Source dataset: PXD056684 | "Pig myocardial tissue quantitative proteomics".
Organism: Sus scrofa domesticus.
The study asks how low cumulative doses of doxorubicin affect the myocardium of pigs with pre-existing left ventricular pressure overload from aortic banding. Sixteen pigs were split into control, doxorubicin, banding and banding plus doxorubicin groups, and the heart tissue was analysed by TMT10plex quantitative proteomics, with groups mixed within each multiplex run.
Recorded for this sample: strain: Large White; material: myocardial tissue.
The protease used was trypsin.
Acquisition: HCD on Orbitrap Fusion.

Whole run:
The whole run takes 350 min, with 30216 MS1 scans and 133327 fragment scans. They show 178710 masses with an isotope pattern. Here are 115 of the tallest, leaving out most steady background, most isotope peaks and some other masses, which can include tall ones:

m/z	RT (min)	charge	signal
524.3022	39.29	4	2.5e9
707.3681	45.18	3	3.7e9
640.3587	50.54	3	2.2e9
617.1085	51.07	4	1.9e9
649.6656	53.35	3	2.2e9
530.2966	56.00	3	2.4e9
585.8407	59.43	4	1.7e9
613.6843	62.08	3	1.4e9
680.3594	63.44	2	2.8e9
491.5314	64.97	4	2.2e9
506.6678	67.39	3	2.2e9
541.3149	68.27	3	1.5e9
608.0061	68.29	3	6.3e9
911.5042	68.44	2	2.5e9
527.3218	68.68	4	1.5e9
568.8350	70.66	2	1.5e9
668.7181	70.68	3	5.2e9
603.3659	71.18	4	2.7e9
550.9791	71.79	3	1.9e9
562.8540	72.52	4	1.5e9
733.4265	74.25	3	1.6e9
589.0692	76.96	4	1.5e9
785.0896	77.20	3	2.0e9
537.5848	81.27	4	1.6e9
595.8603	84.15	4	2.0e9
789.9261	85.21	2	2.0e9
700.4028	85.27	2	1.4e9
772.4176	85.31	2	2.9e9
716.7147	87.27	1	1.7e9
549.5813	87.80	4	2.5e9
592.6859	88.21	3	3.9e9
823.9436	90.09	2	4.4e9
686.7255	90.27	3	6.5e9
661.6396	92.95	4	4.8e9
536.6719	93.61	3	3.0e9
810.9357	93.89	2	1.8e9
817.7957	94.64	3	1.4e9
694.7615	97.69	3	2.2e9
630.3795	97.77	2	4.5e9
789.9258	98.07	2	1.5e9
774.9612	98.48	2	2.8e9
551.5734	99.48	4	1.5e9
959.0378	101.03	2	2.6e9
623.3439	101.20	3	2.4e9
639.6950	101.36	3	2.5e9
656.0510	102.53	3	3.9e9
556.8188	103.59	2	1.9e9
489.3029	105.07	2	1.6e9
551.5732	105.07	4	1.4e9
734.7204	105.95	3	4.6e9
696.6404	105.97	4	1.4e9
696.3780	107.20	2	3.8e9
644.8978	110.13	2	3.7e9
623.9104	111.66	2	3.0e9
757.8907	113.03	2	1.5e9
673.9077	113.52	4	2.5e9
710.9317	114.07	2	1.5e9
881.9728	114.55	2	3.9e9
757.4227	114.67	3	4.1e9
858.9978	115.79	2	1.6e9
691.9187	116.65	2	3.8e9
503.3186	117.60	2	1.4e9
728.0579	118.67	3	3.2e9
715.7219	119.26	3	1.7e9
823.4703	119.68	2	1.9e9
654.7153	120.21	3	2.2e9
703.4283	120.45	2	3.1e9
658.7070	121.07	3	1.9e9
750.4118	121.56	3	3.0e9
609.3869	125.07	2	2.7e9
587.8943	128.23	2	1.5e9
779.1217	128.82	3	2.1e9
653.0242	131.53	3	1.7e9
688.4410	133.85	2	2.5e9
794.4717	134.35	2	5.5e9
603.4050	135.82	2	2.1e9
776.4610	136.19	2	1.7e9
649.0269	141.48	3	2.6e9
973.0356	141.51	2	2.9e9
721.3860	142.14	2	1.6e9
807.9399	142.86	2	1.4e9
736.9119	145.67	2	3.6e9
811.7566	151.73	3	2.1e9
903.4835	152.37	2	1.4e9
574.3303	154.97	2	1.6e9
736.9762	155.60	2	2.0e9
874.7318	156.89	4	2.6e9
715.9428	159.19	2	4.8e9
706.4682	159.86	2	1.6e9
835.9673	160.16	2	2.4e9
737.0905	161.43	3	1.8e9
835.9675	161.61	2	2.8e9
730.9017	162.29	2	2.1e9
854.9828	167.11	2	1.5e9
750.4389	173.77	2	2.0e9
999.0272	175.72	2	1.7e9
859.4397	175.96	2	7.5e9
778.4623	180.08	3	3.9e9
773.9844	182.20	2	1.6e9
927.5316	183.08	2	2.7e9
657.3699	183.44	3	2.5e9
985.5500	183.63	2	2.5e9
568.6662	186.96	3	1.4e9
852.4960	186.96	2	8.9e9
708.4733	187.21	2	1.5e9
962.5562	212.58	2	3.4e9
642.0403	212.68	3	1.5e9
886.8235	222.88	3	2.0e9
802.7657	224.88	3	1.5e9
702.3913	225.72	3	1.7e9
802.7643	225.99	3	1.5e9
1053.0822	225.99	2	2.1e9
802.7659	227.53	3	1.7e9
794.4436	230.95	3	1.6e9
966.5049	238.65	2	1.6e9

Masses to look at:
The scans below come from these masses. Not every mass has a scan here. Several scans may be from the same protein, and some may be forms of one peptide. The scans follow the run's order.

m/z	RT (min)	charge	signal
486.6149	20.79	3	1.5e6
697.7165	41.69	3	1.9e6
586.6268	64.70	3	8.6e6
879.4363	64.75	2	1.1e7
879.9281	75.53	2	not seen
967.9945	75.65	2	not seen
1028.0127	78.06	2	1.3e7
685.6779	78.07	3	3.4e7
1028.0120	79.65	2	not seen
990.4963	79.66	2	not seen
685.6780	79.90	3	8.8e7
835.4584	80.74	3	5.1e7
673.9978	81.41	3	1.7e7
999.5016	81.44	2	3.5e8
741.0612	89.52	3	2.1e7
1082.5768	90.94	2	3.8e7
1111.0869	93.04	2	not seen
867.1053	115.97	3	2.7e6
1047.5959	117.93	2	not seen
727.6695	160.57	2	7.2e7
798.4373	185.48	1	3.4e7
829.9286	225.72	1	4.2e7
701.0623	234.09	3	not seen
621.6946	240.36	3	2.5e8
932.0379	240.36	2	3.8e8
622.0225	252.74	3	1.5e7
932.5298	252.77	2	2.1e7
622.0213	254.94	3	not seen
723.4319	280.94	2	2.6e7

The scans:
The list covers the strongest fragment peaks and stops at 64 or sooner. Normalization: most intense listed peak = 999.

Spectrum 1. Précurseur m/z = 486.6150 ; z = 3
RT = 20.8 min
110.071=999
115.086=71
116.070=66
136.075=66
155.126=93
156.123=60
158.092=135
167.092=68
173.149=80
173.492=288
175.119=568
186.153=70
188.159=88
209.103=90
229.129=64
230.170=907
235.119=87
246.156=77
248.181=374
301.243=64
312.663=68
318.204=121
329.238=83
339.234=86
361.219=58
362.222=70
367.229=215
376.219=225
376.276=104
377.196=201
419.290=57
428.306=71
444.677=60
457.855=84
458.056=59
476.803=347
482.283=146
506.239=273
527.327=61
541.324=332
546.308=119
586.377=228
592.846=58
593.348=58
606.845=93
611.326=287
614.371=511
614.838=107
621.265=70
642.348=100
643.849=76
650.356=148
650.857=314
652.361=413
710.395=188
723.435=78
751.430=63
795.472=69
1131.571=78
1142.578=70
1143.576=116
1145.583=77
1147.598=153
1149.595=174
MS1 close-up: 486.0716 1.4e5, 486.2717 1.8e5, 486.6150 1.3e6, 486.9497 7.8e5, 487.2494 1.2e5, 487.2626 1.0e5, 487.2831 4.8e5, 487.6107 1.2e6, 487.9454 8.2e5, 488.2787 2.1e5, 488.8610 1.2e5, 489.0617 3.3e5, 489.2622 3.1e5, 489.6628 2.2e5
Peak identities:
110.071: immonium H
158.092: y(1)-NH3
175.119: y(1)
229.129: y(2)-NH3
230.170: intact tag
246.156: y(2)
339.234: a(1)
367.229: b(1)
377.196: y(3)
419.290: b(3)++
476.803: b(4)++
506.239: y(4)
541.324: b(5)++
546.308: y(7)++
586.377: int(LK(+229.16)D)
606.845: b(6)++
621.265: y(5)
Peptide matches:
1. (+229.16)-HLK(+229.16)DEMAR, 99%
Apparently also in the isolation window: (+229.16)-VVGEHVEVHAR, charge 3, m/z 487.61; its peaks: b(2) 428.306, y(4) 482.283, y(5) 611.326, b(4) 614.371, y(6) 710.395, b(5) 751.430

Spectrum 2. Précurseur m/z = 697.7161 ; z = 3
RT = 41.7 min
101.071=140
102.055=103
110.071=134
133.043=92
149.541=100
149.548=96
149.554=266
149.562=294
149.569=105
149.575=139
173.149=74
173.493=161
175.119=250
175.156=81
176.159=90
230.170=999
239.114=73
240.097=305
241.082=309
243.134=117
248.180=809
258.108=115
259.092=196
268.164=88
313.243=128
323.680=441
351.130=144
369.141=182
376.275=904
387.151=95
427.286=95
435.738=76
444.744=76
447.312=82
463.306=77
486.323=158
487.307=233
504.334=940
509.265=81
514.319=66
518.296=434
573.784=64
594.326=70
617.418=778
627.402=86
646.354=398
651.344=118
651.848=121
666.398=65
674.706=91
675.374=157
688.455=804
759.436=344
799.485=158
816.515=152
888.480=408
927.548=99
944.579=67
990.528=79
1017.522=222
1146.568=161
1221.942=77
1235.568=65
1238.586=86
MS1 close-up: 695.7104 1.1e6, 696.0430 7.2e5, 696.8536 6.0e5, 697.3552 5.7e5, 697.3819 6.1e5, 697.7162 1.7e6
Peak identities:
102.055: immonium E
230.170: intact tag
376.275: y(1)
675.374: b(5)
927.548: y(7)-NH3
1017.522: b(9)
1146.568: b(10)
Peptide matches:
1. (+229.16)-M(+15.99)AAGVEAAAEVAATEPK(+229.16) as its M+1 isotope, 20%
2. (+229.16)-QTDNISLYFYLQK(+229.16), 15%
3. other, 65%
The evidence is split between these peptides.

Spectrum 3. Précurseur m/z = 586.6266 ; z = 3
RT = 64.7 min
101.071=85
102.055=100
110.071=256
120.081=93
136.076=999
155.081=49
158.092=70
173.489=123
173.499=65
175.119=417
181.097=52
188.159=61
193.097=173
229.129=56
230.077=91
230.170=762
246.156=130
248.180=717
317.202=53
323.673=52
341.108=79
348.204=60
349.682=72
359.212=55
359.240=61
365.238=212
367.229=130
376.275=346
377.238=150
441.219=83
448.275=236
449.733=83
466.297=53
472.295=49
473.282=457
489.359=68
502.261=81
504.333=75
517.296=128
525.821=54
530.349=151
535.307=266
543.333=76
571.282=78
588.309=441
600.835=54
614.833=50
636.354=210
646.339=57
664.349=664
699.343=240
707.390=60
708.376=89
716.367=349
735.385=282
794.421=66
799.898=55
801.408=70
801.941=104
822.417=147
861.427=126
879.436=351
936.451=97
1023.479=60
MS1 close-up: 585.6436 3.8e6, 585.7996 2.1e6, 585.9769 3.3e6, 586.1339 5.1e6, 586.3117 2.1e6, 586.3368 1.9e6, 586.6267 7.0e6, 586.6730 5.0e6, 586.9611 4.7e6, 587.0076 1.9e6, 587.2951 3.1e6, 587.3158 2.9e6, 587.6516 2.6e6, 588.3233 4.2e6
Peak identities:
101.071: immonium Q
102.055: immonium E
120.081: immonium F
136.076: immonium Y
158.092: y(1)-NH3
175.119: y(1)
229.129: y(2)-NH3
230.077: int(DN)
230.170: intact tag
246.156: y(2)
349.682: y(6)-H2O++
359.240: y(3)
377.238: b(1)
448.275: b(2)
473.282: y(4)
517.296: b(3)-H2O
535.307: b(3)
571.282: y(5)-NH3
588.309: y(5)
636.354: a(4)
646.339: b(4)-H2O
664.349: b(4)
699.343: y(6)-NH3
707.390: a(5)
716.367: y(6)
735.385: b(5)
794.421: a(6)
822.417: b(6)
861.427: b(7)-H2O
879.436: b(7)
936.451: y(8)
1023.479: y(9)
Peptide matches:
1. (+229.16)-FASEASGYQDNIAR, 99%

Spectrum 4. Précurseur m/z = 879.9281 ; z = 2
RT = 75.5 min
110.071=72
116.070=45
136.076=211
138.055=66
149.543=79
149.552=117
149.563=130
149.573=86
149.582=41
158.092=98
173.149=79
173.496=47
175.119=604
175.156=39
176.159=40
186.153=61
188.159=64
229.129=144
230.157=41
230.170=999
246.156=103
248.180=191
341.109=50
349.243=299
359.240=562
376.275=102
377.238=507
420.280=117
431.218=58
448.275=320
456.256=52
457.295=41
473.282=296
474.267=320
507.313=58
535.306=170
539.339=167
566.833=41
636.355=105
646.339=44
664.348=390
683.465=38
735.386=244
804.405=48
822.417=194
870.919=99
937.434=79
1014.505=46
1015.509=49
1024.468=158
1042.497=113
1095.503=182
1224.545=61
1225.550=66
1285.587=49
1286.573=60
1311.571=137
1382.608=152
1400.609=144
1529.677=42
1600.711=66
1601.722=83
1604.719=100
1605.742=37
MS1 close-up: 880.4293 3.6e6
Relative to scan 3, this peptide measures about 0.98 Da heavier. Shared peaks include that scan's b(2), b(3), b(4), b(5), b(6), y(1), y(2) and y(3). Moved by the same mass: scan 3's y(4) to 474.267, y(8) to 937.434, y(9) to 1024.468.
Peak identities:
136.076: immonium Y
158.092: y(1)-NH3
175.119: y(1)
229.129: y(2)-NH3
230.170: intact tag
246.156: y(2)
349.243: a(1)
359.240: y(3)
377.238: b(1)
420.280: a(2)
448.275: b(2)
456.256: y(4)-H2O
474.267: y(4)
507.313: a(3)
535.306: b(3)
636.355: a(4)
646.339: b(4)-H2O
664.348: b(4)
735.386: b(5)
804.405: b(6)-H2O
822.417: b(6)
870.919: precursor-H2O++
937.434: y(8)
1014.505: a(8)
1015.509: a(8) isotope
1024.468: y(9)
1042.497: b(8)
1095.503: y(10)
1224.545: y(11)
1225.550: y(11) isotope
1285.587: b(10)
1311.571: y(12)
1382.608: y(13)
1400.609: b(11)
Peptide matches:
1. (+229.16)-FASEASGYQDN(+0.98)IAR, 98%

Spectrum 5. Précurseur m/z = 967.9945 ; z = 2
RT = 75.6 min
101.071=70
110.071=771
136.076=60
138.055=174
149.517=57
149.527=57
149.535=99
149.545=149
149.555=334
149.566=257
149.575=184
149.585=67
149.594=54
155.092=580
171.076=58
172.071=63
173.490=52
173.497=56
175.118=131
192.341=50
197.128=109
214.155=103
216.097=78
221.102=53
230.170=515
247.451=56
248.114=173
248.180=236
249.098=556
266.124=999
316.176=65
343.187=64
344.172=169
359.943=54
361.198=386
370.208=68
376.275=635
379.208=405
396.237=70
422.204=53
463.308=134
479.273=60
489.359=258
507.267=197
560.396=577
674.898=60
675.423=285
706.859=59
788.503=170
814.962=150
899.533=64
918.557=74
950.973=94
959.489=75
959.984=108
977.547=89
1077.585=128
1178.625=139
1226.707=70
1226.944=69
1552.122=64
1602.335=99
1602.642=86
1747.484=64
Peak identities:
101.071: immonium Q
110.071: immonium H
136.076: immonium Y
216.097: int(QS)
230.170: intact tag
248.114: b(2)-H2O
249.098: b(2)-NH3
266.124: b(2)
361.198: b(3)-H2O
370.208: int(QIQ)
376.275: y(1)
379.208: b(3)
479.273: a(4)
489.359: y(2)
507.267: b(4)
560.396: y(3)
675.423: y(4)
788.503: y(5)
899.533: y(6)-H2O
959.489: precursor-NH3++
959.984: precursor-NH3++ isotope
1077.585: y(7)
1178.625: y(8)
Peptide matches:
1. HQIQSYTC(+57.02)EIDALK(+229.16), 99%

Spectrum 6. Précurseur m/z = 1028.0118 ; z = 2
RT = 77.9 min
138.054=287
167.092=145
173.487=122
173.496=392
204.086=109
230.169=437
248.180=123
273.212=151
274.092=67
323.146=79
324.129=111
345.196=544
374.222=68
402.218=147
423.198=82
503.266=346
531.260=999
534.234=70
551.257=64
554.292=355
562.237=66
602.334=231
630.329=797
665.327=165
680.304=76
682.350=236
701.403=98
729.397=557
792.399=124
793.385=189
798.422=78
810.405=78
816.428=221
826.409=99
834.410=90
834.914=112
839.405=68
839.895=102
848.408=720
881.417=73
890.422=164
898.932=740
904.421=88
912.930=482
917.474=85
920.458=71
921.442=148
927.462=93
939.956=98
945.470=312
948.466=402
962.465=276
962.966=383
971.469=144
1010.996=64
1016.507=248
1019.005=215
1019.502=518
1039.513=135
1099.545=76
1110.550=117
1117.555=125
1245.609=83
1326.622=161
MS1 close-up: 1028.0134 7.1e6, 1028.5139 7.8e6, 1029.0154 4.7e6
Peak identities:
230.169: intact tag
323.146: int(QH(+57.02))
324.129: int(H(+57.02)E)
345.196: b(1)
374.222: a(2)
402.218: b(2)
423.198: int(H(+57.02)EV)
503.266: a(3)
531.260: b(3)
551.257: int(QH(+57.02)EV)
554.292: y(4)
602.334: a(4)
630.329: b(4)
665.327: y(5)-NH3
682.350: y(5)
701.403: a(5)
729.397: b(5)
792.399: y(6)-H2O
793.385: y(6)-NH3
798.422: b(6)-H2O
810.405: y(6)
816.428: b(6)
839.405: b(13)-H2O++
839.895: b(13)-NH3++
848.408: b(13)++
904.421: b(14)-NH3++
912.930: b(14)++
917.474: a(7)
920.458: y(7)-H2O
921.442: y(7)-NH3
927.462: b(7)-H2O
945.470: b(7)
962.465: b(15)++
962.966: b(15)++ isotope
1016.507: b(8)
1019.005: precursor-H2O++
1019.502: precursor-NH3++
1039.513: y(8)
1099.545: b(9)-H2O
1110.550: y(9)
1117.555: b(9)
1245.609: b(10)
1326.622: y(11)
Peptide matches:
1. (+229.16)-DGEVVSEATQQQH(+57.02)EVL, 75%
2. other, 25%

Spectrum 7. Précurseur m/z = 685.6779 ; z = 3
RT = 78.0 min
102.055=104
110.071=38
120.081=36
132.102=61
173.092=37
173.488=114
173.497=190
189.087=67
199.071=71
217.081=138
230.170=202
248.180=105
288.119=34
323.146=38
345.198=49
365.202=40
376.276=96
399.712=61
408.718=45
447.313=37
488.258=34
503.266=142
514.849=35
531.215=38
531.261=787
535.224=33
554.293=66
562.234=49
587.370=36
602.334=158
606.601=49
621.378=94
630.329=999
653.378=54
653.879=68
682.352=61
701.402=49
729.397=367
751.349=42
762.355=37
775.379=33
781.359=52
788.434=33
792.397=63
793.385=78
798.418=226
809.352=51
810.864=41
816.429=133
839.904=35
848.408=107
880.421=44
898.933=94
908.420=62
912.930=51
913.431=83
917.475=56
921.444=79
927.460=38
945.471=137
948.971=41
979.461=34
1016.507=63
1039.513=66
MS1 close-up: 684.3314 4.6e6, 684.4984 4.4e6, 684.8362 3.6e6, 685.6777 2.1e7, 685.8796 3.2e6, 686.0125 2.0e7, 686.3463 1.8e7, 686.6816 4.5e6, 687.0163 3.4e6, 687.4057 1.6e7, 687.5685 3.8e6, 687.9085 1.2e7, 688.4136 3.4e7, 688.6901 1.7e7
Peak identities:
102.055: immonium E
110.071: immonium H
132.102: y(1)
173.092: int(AT)
189.087: int(SE-CO)
199.071: int(SE-H2O)
217.081: int(SE)
230.170: intact tag
288.119: int(SEA)
323.146: int(QH(+57.02))
345.198: b(1)
503.266: a(3)
531.261: b(3)
554.293: y(4)
602.334: a(4)
630.329: b(4)
682.352: y(5)
701.402: a(5)
729.397: b(5)
788.434: a(6)
792.397: y(6)-H2O
793.385: y(6)-NH3
798.418: b(6)-H2O
816.429: b(6)
848.408: b(13)++
912.930: b(14)++
913.431: b(14)++ isotope
917.475: a(7)
921.444: y(7)-NH3
927.460: b(7)-H2O
945.471: b(7)
1016.507: b(8)
1039.513: y(8)
Peptide matches:
1. (+229.16)-DGEVVSEATQQQH(+57.02)EVL, 90%

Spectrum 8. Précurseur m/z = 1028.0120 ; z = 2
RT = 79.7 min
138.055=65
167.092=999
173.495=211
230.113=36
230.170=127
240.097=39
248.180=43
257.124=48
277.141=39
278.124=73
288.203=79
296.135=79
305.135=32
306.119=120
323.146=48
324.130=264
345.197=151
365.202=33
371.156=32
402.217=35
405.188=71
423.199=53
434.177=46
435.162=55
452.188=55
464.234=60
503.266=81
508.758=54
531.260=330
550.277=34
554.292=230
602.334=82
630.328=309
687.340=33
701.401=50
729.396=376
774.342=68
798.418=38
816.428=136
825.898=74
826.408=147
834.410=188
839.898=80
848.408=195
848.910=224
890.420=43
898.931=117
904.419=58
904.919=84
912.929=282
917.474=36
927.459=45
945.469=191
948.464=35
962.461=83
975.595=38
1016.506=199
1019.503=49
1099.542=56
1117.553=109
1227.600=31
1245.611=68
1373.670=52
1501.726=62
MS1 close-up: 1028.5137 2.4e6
Same neutral mass as scan 7, at another charge, but 2 min later. Recurring here: scan 7's b(4), b(5), b(6), b(7), b(8), b(13)++, b(14)++ and y(4).
Peak identities:
230.113: int(TQ)
230.170: intact tag
257.124: int(QQ)
296.135: int(H(+57.02)E-CO)
306.119: int(H(+57.02)E-H2O)
323.146: int(QH(+57.02))
324.130: int(H(+57.02)E)
345.197: b(1)
402.217: b(2)
405.188: int(H(+57.02)EV-H2O)
423.199: int(H(+57.02)EV)
434.177: int(QH(+57.02)E-H2O)
452.188: int(QH(+57.02)E)
503.266: a(3)
531.260: b(3)
554.292: y(4)
602.334: a(4)
630.328: b(4)
701.401: a(5)
729.396: b(5)
798.418: b(6)-H2O
816.428: b(6)
839.898: b(13)-NH3++
848.408: b(13)++
848.910: b(13)++ isotope
904.419: b(14)-NH3++
904.919: b(14)-NH3++ isotope
912.929: b(14)++
917.474: a(7)
927.459: b(7)-H2O
945.469: b(7)
962.461: b(15)++
1016.506: b(8)
1019.503: precursor-NH3++
1099.542: b(9)-H2O
1117.553: b(9)
1227.600: b(10)-H2O
1245.611: b(10)
1373.670: b(11)
1501.726: b(12)
Peptide matches:
1. (+229.16)-DGEVVSEATQQQH(+57.02)EVL, 75%
2. other, 25%

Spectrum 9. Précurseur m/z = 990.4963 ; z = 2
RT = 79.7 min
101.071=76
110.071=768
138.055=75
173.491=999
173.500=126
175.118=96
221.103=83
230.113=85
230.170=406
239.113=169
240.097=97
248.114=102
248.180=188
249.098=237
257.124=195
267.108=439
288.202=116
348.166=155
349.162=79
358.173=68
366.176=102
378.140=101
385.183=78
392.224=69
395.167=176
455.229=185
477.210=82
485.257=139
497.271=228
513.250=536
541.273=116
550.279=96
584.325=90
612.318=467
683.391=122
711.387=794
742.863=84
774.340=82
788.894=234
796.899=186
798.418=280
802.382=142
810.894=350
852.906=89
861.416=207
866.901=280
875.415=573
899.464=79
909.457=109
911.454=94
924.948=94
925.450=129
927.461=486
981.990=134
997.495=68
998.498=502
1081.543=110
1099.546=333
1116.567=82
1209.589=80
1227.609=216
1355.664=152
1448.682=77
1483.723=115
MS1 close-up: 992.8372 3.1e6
Peak identities:
101.071: immonium Q
110.071: immonium H
230.113: int(TQ)
230.170: intact tag
239.113: int(HE-CO)
249.098: int(HE-H2O)
257.124: int(QQ)
267.108: int(HE)
348.166: int(HEV-H2O)
358.173: int(TQQ)
366.176: int(HEV)
385.183: int(QQQ)
395.167: int(QHE)
485.257: a(3)
497.271: y(4)
513.250: b(3)
584.325: a(4)
612.318: b(4)
683.391: a(5)
711.387: b(5)
798.418: b(6)
802.382: b(13)-NH3++
810.894: b(13)++
866.901: b(14)-NH3++
875.415: b(14)++
899.464: a(7)
909.457: b(7)-H2O
924.948: b(15)++
925.450: b(15)++ isotope
927.461: b(7)
981.990: precursor-NH3++
998.498: b(8)
1081.543: b(9)-H2O
1099.546: b(9)
1209.589: b(10)-H2O
1227.609: b(10)
1355.664: b(11)
1483.723: b(12)
Peptide matches:
1. (+229.16)-D(-18.01)GEVVSEATQQQHEVL, 50%
2. (+229.16)-DGE(-18.01)VVSEATQQQHEVL, 40%
These differ only in where the modification sits.

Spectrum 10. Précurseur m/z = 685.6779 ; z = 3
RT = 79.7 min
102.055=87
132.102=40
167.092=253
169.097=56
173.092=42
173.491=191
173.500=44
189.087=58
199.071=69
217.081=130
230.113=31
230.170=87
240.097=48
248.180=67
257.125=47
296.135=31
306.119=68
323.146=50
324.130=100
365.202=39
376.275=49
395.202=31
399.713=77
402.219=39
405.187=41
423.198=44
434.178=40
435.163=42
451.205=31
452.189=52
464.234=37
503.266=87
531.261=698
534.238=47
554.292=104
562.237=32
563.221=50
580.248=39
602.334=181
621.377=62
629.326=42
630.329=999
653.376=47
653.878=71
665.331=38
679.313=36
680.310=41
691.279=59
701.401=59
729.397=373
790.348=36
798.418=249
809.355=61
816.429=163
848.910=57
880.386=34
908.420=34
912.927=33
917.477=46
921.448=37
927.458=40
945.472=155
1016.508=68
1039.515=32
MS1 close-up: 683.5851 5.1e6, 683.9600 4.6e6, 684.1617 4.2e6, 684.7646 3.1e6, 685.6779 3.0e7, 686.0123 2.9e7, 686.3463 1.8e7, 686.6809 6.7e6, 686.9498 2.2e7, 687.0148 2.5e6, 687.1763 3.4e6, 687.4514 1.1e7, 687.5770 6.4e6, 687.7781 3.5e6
The same precursor as scan 7, but 2 min later. Shared peaks include that scan's b(5), b(6), b(7), b(8), b(14)++, y(1), y(4) and y(8).
Peak identities:
102.055: immonium E
132.102: y(1)
173.092: int(AT)
189.087: int(SE-CO)
199.071: int(SE-H2O)
217.081: int(SE)
230.113: int(TQ)
230.170: intact tag
257.125: int(QQ)
296.135: int(H(+57.02)E-CO)
306.119: int(H(+57.02)E-H2O)
323.146: int(QH(+57.02))
324.130: int(H(+57.02)E)
402.219: b(2)
405.187: int(H(+57.02)EV-H2O)
423.198: int(H(+57.02)EV)
434.178: int(QH(+57.02)E-H2O)
451.205: int(QQH(+57.02))
452.189: int(QH(+57.02)E)
503.266: a(3)
531.261: b(3)
554.292: y(4)
580.248: int(QQH(+57.02)E)
602.334: a(4)
630.329: b(4)
665.331: y(5)-NH3
701.401: a(5)
729.397: b(5)
798.418: b(6)-H2O
816.429: b(6)
912.927: b(14)++
917.477: a(7)
921.448: y(7)-NH3
927.458: b(7)-H2O
945.472: b(7)
1016.508: b(8)
1039.515: y(8)
Peptide matches:
1. (+229.16)-DGEVVSEATQQQH(+57.02)EVL, 70%
2. other, 30%

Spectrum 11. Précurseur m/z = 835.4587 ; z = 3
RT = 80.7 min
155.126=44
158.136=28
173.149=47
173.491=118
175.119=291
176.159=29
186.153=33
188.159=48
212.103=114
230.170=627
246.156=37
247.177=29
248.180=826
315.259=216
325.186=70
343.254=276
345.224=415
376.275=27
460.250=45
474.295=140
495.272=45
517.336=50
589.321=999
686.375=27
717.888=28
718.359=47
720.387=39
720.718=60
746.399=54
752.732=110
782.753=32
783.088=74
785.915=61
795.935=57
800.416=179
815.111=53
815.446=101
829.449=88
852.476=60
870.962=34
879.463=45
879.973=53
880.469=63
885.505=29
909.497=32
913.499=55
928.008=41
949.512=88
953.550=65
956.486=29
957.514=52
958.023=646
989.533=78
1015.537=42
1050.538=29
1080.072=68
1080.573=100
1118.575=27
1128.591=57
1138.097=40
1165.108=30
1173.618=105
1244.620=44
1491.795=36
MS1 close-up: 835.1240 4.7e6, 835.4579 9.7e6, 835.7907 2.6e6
Peak identities:
175.119: y(1)
230.170: intact tag
345.224: y(3)
460.250: y(4)
870.962: b(12)-NH3++
879.463: b(12)++
Peptide matches:
1. (+229.16)-M(+15.99)VNPGGAK(+229.16)RENELTADGLR as its M+2 isotope, 35%
2. (+229.16)-M(+15.99)VNPGGAK(+229.16)REN(+0.98)ELTADGLR as its M+1 isotope, 25%
3. (+229.16)-MVNP(+15.99)GGAK(+229.16)RENELTADGLR as its M+2 isotope, 15%
4. other, 25%

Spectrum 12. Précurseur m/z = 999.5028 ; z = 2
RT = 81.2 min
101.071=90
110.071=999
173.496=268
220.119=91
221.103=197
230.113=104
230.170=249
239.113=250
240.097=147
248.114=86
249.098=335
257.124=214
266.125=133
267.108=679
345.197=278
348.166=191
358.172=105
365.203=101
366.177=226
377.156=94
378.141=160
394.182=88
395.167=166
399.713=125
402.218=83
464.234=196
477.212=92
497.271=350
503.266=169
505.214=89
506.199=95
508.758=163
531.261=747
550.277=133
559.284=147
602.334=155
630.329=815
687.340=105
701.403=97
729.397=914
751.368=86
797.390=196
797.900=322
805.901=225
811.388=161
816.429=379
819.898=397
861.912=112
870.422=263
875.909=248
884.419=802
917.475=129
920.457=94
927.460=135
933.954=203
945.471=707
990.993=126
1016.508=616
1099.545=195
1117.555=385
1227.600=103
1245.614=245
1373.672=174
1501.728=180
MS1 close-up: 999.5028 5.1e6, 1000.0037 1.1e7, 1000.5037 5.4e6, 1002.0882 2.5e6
Against scan 7, this peptide measures about 57.02 Da lighter. Shared peaks include scan 7's b(1), b(3), b(4), b(5), b(6), b(7) and b(8). Moved by the same mass, divided by the ion's charge: scan 7's b(13)++ to 819.898, b(14)++ to 884.419, y(4) to 497.271.
Peak identities:
101.071: immonium Q
110.071: immonium H
230.113: int(TQ)
230.170: intact tag
239.113: int(HE-CO)
249.098: int(HE-H2O)
257.124: int(QQ)
266.125: int(QH)
267.108: int(HE)
345.197: b(1)
348.166: int(HEV-H2O)
358.172: int(TQQ)
366.177: int(HEV)
377.156: int(QHE-H2O)
394.182: int(QQH)
395.167: int(QHE)
402.218: b(2)
497.271: y(4)
503.266: a(3)
531.261: b(3)
602.334: a(4)
630.329: b(4)
701.403: a(5)
729.397: b(5)
811.388: b(13)-NH3++
816.429: b(6)
819.898: b(13)++
875.909: b(14)-NH3++
884.419: b(14)++
917.475: a(7)
927.460: b(7)-H2O
933.954: b(15)++
945.471: b(7)
990.993: precursor-NH3++
1016.508: b(8)
1099.545: b(9)-H2O
1117.555: b(9)
1227.600: b(10)-H2O
1245.614: b(10)
1373.672: b(11)
1501.728: b(12)
Peptide matches:
1. (+229.16)-DGEVVSEATQQQHEVL, 99%

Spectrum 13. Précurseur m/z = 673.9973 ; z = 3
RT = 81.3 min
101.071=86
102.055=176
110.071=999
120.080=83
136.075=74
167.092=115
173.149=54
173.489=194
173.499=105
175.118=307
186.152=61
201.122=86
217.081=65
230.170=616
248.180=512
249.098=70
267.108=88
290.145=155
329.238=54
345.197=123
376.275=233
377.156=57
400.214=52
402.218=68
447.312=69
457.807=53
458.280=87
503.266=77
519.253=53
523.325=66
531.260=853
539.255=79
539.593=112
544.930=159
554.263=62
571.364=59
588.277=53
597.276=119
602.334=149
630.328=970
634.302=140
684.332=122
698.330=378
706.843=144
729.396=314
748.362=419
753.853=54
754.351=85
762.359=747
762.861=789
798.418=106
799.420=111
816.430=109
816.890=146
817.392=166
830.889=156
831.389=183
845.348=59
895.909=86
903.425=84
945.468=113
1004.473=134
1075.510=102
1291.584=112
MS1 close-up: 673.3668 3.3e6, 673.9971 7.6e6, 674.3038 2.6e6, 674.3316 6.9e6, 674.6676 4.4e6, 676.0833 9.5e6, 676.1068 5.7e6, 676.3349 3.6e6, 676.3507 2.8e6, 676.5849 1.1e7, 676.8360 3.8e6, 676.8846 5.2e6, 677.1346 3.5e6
Relative to scan 12, this peptide measures about 21.98 Da heavier. Recurring here: scan 12's b(1), b(2), b(3), b(4), b(5), b(6) and b(7). Moved by the same mass: that scan's y(4) to 519.253.
Peak identities:
101.071: immonium Q
102.055: immonium E
110.071: immonium H
230.170: intact tag
345.197: b(1)
402.218: b(2)
503.266: a(3)
519.253: y(4)
531.260: b(3)
602.334: a(4)
630.328: b(4)
729.396: b(5)
798.418: b(6)-H2O
816.430: b(6)
903.425: y(7)
945.468: b(7)
1004.473: y(8)
1075.510: y(9)
1291.584: y(11)
Peptide matches:
1. (+229.16)-DGEVVSEATQQQHEVL plus a sodium ion in place of a proton (+21.982 Da), site not determined, 90%

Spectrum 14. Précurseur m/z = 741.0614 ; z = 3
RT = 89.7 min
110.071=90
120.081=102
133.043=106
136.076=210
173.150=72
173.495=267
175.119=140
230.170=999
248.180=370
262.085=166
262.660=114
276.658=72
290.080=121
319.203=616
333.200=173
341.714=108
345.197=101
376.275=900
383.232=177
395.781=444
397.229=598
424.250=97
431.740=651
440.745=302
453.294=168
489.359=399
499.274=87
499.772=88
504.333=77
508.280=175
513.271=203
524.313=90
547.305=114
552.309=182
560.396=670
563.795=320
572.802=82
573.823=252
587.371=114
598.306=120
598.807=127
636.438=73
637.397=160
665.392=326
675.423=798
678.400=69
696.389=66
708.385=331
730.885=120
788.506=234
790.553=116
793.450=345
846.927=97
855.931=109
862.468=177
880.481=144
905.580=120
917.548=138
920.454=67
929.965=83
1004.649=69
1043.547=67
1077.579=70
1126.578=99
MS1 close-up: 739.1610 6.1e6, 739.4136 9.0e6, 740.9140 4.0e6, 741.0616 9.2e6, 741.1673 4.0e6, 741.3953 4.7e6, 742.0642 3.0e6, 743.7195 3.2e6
Relative to scan 5, the neutral mass is about 286.19 Da heavier. Shared peaks include scan 5's y(1), y(2), y(3), y(4), y(5) and y(7). Moved by the same mass: scan 5's b(2) to 552.309, b(3) to 665.392, b(4) to 793.450.
Peak identities:
110.071: immonium H
133.043: immonium C(cam)
136.076: immonium Y
230.170: intact tag
262.085: int(TC(+57.02))
276.658: b(2)++
290.080: int(C(+57.02)E)
333.200: b(3)++
376.275: y(1)
397.229: b(4)++
424.250: b(1)
431.740: b(5)-H2O++
440.745: b(5)++
489.359: y(2)
513.271: b(6)-H2O++
524.313: a(2)
552.309: b(2)
560.396: y(3)
563.795: b(7)-H2O++
572.802: b(7)++
637.397: a(3)
665.392: b(3)
675.423: y(4)
788.506: y(5)
793.450: b(4)
862.468: b(5)-H2O
880.481: b(5)
917.548: y(6)
1043.547: b(6)
1077.579: y(7)
1126.578: b(7)-H2O
Peptide matches:
1. (+229.16)-H(+57.02)QIQSYTC(+57.02)EIDALK(+229.16), 90%

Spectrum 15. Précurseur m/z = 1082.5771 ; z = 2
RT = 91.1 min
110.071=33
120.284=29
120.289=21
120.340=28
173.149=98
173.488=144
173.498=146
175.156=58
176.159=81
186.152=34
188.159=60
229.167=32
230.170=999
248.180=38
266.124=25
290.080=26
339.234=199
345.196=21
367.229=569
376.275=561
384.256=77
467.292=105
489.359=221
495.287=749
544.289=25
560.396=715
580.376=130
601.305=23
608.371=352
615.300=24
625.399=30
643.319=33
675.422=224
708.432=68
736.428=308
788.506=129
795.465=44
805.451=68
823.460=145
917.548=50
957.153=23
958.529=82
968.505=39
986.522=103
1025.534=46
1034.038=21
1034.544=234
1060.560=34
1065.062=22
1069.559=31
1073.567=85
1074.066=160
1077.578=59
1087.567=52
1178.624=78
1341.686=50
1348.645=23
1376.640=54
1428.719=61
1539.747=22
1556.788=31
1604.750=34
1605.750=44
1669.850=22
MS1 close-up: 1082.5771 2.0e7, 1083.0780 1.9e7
Against scan 14, this peptide measures about 57.02 Da lighter. The peaks in common include scan 14's y(1), y(2), y(3), y(4), y(5), y(6) and y(7). Shifted by that mass: that scan's b(1) to 367.229, b(2) to 495.287, b(3) to 608.371, b(4) to 736.428, b(5) to 823.460.
Peak identities:
110.071: immonium H
230.170: intact tag
290.080: int(C(+57.02)E)
339.234: a(1)
367.229: b(1)
376.275: y(1)
467.292: a(2)
489.359: y(2)
495.287: b(2)
544.289: b(7)++
560.396: y(3)
580.376: a(3)
608.371: b(3)
615.300: b(8)-H2O++
675.422: y(4)
708.432: a(4)
736.428: b(4)
788.506: y(5)
795.465: a(5)
805.451: b(5)-H2O
823.460: b(5)
917.548: y(6)
958.529: a(6)
968.505: b(6)-H2O
986.522: b(6)
1060.560: y(7)-NH3
1069.559: b(7)-H2O
1073.567: precursor-H2O++
1074.066: precursor-NH3++
1077.578: y(7)
1087.567: b(7)
1178.624: y(8)
1341.686: y(9)
1348.645: a(9)
1376.640: b(9)
1428.719: y(10)
1539.747: y(11)-NH3
1556.788: y(11)
1604.750: b(11)
1605.750: b(11) isotope
1669.850: y(12)
Peptide matches:
1. (+229.16)-HQIQSYTC(+57.02)EIDALK(+229.16), 99%

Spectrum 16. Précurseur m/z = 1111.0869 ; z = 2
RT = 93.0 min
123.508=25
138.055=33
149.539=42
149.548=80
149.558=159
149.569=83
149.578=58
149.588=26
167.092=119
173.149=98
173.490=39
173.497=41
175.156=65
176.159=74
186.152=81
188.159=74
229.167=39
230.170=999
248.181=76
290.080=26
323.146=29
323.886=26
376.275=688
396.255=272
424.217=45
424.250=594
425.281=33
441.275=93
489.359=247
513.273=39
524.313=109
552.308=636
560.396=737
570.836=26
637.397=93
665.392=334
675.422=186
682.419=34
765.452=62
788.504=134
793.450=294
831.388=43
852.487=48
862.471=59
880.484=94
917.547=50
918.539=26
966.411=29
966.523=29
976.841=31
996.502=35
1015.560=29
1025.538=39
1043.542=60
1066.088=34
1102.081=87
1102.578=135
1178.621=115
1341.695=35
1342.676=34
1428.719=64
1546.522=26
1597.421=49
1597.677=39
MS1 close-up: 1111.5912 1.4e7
The same neutral mass as scan 14, in a different charge state, but 3 min later. Recurring here: that scan's b(5), b(6), y(1), y(2), y(3), y(4), y(5) and y(6).
Peak identities:
230.170: intact tag
290.080: int(C(+57.02)E)
376.275: y(1)
396.255: a(1)
424.250: b(1)
489.359: y(2)
524.313: a(2)
552.308: b(2)
560.396: y(3)
637.397: a(3)
665.392: b(3)
675.422: y(4)
765.452: a(4)
788.504: y(5)
793.450: b(4)
831.388: b(11)++
852.487: a(5)
862.471: b(5)-H2O
880.484: b(5)
917.547: y(6)
1025.538: b(6)-H2O
1043.542: b(6)
1102.081: precursor-H2O++
1102.578: precursor-NH3++
1178.621: y(8)
1341.695: y(9)
1428.719: y(10)
Peptide matches:
1. (+229.16)-H(+57.02)QIQSYTC(+57.02)EIDALK(+229.16), 90%

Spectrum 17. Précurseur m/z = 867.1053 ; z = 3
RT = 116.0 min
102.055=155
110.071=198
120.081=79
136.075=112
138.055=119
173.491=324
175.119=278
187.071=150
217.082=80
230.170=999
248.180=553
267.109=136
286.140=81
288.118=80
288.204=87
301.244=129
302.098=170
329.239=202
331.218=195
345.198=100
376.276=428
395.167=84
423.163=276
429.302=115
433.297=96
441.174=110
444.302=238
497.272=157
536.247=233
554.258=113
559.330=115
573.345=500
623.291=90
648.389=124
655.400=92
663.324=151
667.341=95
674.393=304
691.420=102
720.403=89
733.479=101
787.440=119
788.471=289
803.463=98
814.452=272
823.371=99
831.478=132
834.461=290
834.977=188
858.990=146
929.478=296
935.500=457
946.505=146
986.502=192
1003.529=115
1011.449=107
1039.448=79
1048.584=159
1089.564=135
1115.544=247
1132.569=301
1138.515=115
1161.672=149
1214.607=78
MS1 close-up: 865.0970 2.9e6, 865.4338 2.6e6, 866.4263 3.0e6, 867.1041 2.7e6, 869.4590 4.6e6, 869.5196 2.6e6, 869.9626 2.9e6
Peak identities:
102.055: immonium E
110.071: immonium H
230.170: intact tag
286.140: int(GEV)
288.118: int(SEA)
302.098: int(DGE)
331.218: b(1)
395.167: int(QHE)
444.302: b(2)
497.272: y(4)
573.345: b(3)
674.393: b(4)
814.452: b(5)-NH3
831.478: b(5)
929.478: b(6)-NH3
946.505: b(6)
986.502: b(7)-NH3
1003.529: b(7)
1115.544: b(8)-NH3
1132.569: b(8)
1214.607: b(9)-NH3
Peptide matches:
1. (+229.16)-TIETR(+0.98)DGEVVSEATQQQHEVL, 40%
2. other, 60%

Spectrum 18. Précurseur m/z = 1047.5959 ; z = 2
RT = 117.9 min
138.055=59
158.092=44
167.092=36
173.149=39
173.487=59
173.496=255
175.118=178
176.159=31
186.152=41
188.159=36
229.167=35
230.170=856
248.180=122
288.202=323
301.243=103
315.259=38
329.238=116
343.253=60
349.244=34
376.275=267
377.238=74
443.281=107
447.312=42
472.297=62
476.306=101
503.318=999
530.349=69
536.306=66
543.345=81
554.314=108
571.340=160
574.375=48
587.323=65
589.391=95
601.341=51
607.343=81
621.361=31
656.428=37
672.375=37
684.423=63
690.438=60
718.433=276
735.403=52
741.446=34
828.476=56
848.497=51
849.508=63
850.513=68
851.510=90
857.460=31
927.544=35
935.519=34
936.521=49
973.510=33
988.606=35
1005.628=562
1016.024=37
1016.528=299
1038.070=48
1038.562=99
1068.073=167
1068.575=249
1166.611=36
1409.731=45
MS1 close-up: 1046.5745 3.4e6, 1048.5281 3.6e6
Peak identities: -
Peptide matches: unassigned
Seems to contain ions of: (+229.16)-VNQIGSVTESIQAC(+57.02)K(+229.16), charge 2, m/z 1046.58; its peaks: y(1) 376.275, b(2) 443.281, y(2) 536.306, b(3) 571.340, y(3) 607.343, b(4) 684.423, y(4) 735.403, b(5) 741.446, b(6) 828.476, b(7) 927.544, y(6) 935.519

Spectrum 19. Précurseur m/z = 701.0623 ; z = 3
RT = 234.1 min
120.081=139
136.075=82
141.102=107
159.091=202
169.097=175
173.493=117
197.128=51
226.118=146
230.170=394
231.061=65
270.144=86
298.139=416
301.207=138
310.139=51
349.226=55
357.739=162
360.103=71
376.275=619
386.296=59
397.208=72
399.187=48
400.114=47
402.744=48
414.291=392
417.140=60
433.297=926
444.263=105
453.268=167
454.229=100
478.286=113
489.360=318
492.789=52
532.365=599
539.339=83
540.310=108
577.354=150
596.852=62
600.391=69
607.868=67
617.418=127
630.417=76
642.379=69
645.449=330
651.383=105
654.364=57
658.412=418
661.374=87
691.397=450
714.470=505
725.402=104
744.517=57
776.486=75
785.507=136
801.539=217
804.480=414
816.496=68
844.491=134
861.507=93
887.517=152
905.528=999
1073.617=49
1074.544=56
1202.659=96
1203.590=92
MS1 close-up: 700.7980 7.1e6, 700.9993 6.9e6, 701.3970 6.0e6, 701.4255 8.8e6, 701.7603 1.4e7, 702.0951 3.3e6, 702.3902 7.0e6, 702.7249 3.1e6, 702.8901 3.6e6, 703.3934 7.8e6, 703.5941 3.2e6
Peak identities: -
Peptide matches: none found

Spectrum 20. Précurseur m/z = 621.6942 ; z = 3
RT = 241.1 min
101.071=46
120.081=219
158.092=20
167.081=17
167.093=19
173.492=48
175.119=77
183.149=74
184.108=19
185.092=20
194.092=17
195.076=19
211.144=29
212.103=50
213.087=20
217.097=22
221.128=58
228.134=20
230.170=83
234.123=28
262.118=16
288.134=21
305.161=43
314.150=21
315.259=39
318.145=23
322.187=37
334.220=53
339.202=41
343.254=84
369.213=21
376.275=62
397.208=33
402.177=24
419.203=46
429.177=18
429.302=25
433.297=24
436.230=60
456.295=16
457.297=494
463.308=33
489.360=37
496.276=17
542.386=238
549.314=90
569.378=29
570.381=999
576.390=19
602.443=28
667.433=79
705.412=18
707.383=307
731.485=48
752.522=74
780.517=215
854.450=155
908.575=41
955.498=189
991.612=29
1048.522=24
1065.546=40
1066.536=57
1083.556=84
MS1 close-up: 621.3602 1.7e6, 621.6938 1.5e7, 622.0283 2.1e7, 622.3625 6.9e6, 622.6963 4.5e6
Peak identities:
101.071: immonium Q
120.081: immonium F
158.092: y(1)-NH3
175.119: y(1)
183.149: int(LP-CO)
211.144: int(LP)
228.134: int(NL)
230.170: intact tag
234.123: int(NF-CO)
262.118: int(NF)
305.161: y(2)-NH3
315.259: a(1)
322.187: y(2)
339.202: int(PIQ)
343.254: b(1)
419.203: y(3)-NH3
429.302: a(2)
436.230: y(3)
457.297: b(2)
542.386: a(3)
549.314: y(4)
570.381: b(3)
667.433: b(4)
707.383: y(6)
752.522: a(5)
780.517: b(5)
854.450: y(7)
908.575: b(6)
955.498: y(8)
991.612: b(7)-H2O
1065.546: y(9)-H2O
1066.536: y(9)-NH3
1083.556: y(9)
Peptide matches:
1. (+229.16)-INLPIQTFSALNFR, 99%

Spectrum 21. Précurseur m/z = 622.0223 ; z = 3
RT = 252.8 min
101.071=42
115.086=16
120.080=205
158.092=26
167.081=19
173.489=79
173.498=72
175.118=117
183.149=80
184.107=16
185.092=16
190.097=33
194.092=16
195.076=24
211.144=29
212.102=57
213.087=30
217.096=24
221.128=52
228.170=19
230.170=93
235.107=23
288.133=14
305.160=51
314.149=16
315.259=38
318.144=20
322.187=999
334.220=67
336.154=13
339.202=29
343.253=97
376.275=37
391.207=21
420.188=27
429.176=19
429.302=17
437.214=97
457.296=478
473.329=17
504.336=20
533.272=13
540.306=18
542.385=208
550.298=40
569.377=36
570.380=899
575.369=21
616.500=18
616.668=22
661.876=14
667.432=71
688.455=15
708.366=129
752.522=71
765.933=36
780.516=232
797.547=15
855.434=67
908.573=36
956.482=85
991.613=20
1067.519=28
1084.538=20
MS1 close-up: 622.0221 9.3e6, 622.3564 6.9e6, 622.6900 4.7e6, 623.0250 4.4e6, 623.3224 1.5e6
Relative to scan 20, the neutral mass is about 0.98 Da heavier. Shared peaks include that scan's b(1), b(2), b(3), b(4), b(5), b(6), y(1) and y(2). Moved by the same mass: that scan's y(3) to 437.214, y(4) to 550.298, y(6) to 708.366, y(7) to 855.434, y(8) to 956.482.
Peak identities:
101.071: immonium Q
120.080: immonium F
158.092: y(1)-NH3
175.118: y(1)
183.149: int(LP-CO)
211.144: int(LP)
217.096: int(FS-H2O)
230.170: intact tag
235.107: int(FS)
305.160: y(2)-NH3
315.259: a(1)
318.144: int(TFS-H2O)
322.187: y(2)
336.154: int(TFS)
339.202: int(PIQ)
343.253: b(1)
420.188: y(3)-NH3
429.302: a(2)
437.214: y(3)
457.296: b(2)
533.272: y(4)-NH3
542.385: a(3)
550.298: y(4)
570.380: b(3)
667.432: b(4)
708.366: y(6)
752.522: a(5)
780.516: b(5)
855.434: y(7)
908.573: b(6)
956.482: y(8)
991.613: b(7)-H2O
1067.519: y(9)-NH3
1084.538: y(9)
Peptide matches:
1. (+229.16)-INLPIQTFSALN(+0.98)FR, 99%

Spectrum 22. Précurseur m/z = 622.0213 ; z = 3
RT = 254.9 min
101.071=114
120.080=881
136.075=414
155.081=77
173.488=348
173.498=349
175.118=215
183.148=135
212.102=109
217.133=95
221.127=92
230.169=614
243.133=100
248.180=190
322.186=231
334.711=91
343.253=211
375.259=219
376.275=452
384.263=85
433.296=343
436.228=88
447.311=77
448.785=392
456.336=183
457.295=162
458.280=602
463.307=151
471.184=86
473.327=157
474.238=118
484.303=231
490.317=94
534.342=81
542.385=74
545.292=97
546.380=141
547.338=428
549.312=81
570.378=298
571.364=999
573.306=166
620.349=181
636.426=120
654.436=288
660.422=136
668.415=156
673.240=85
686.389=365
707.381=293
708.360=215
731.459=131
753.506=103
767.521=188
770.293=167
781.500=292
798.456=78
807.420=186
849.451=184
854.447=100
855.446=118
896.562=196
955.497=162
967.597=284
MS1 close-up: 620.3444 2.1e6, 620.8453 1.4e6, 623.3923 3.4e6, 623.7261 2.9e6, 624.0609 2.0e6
Same precursor as scan 21, but 2 min later. A modification may sit on another residue here, which would move the fragments between the two sites. The peaks in common include scan 21's b(1), y(1) and y(2).
Peak identities:
101.071: immonium Q
120.080: immonium F
175.118: y(1)
230.169: intact tag
322.186: y(2)
343.253: b(1)
436.228: y(3)
458.280: b(2)
549.312: y(4)
571.364: b(3)
620.349: y(5)
668.415: b(4)
707.381: y(6)
753.506: a(5)
781.500: b(5)
854.447: y(7)
955.497: y(8)
Peptide matches:
1. (+229.16)-IN(+0.98)LPIQTFSALNFR, 98%

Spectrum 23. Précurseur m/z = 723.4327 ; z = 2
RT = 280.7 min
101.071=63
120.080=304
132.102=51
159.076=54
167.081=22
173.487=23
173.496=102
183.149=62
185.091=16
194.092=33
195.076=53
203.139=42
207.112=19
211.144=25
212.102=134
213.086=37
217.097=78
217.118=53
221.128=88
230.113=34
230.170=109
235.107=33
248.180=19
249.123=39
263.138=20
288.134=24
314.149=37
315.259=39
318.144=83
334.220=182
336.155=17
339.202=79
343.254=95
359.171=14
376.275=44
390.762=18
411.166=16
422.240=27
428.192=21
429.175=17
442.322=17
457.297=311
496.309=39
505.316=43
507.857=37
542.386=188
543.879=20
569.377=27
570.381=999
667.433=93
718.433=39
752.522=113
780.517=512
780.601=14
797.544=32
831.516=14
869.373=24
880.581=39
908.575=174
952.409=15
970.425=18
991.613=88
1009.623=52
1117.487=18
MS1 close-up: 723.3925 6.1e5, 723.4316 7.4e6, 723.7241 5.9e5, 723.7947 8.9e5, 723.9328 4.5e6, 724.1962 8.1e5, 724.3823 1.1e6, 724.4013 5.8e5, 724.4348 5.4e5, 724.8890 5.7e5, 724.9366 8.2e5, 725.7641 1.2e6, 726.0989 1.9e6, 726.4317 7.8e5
Compared with scan 20, this peptide measures about 417.21 Da lighter. Recurring here: that scan's b(1), b(2), b(3), b(4), b(5) and b(6). Shifted by that mass: that scan's y(4) to 132.102 (y(1) here).
Peak identities:
101.071: immonium Q
120.080: immonium F
132.102: y(1)
159.076: int(SA)
183.149: int(LP-CO)
203.139: y(2)
207.112: int(FS-CO)
211.144: int(LP)
212.102: int(QT-H2O)
217.097: int(FS-H2O)
221.128: int(TF-CO)
230.113: int(QT)
230.170: intact tag
235.107: int(FS)
249.123: int(TF)
315.259: a(1)
318.144: int(TFS-H2O)
336.155: int(TFS)
339.202: int(PIQ)
343.254: b(1)
457.297: b(2)
542.386: a(3)
570.381: b(3)
667.433: b(4)
752.522: a(5)
780.517: b(5)
880.581: a(6)
908.575: b(6)
991.613: b(7)-H2O
1009.623: b(7)
Peptide matches:
1. (+229.16)-INLPIQTFSAL, 99%

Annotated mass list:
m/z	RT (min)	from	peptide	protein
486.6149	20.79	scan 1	(+229.16)-HLK(+229.16)DEMAR	DES
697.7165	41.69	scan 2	(+229.16)-M(+15.99)AAGVEAAAEVAATEPK(+229.16) as its M+1 isotope (only a guess)	HNRNPM, if the peptide is right
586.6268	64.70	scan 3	(+229.16)-FASEASGYQDNIAR	DES
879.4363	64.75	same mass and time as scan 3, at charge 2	(+229.16)-FASEASGYQDNIAR	DES
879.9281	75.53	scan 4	(+229.16)-FASEASGYQDN(+0.98)IAR	DES
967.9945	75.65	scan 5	HQIQSYTC(+57.02)EIDALK(+229.16)	DES
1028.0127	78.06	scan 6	(+229.16)-DGEVVSEATQQQH(+57.02)EVL (uncertain)	DES, if the peptide is right
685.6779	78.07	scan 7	(+229.16)-DGEVVSEATQQQH(+57.02)EVL	DES
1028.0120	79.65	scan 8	(+229.16)-DGEVVSEATQQQH(+57.02)EVL (uncertain)	DES, if the peptide is right
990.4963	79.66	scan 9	(+229.16)-D(-18.01)GEVVSEATQQQHEVL (site uncertain)	DES
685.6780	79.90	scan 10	(+229.16)-DGEVVSEATQQQH(+57.02)EVL (uncertain)	DES, if the peptide is right
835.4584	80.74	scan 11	(+229.16)-M(+15.99)VNPGGAK(+229.16)RENELTADGLR as its M+2 isotope (only a guess)	HNRNPM, if the peptide is right
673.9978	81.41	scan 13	(+229.16)-DGEVVSEATQQQHEVL with a sodium ion in place of a proton (+21.982 Da); the site is not settled	DES
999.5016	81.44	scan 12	(+229.16)-DGEVVSEATQQQHEVL	DES
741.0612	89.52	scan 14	(+229.16)-H(+57.02)QIQSYTC(+57.02)EIDALK(+229.16)	DES
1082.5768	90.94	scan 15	(+229.16)-HQIQSYTC(+57.02)EIDALK(+229.16)	DES
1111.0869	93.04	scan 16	(+229.16)-H(+57.02)QIQSYTC(+57.02)EIDALK(+229.16)	DES
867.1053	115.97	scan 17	(+229.16)-TIETR(+0.98)DGEVVSEATQQQHEVL (only a guess)	DES, if the peptide is right
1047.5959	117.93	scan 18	unlabelled	-
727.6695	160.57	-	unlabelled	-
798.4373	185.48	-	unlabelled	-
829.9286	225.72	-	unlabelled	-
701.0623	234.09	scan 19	unlabelled	-
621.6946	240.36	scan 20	(+229.16)-INLPIQTFSALNFR	DES
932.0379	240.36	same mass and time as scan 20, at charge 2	(+229.16)-INLPIQTFSALNFR	DES
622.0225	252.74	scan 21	(+229.16)-INLPIQTFSALN(+0.98)FR	DES
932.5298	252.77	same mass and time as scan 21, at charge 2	(+229.16)-INLPIQTFSALN(+0.98)FR	DES
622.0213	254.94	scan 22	(+229.16)-IN(+0.98)LPIQTFSALNFR	DES
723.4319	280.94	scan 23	(+229.16)-INLPIQTFSAL	DES

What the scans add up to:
- Scans 1, 3, 4, 5, 7, 9, 12, 13, 14, 15, 16, 20, 21, 22 and 23: 6 peptides of Desmin (DES, P02540). These scans cover residues 327-340, 357-370, 377-384, 417-430 and 456-471 of its 471 residues. Scans 6, 8, 10 and 17 may belong here too.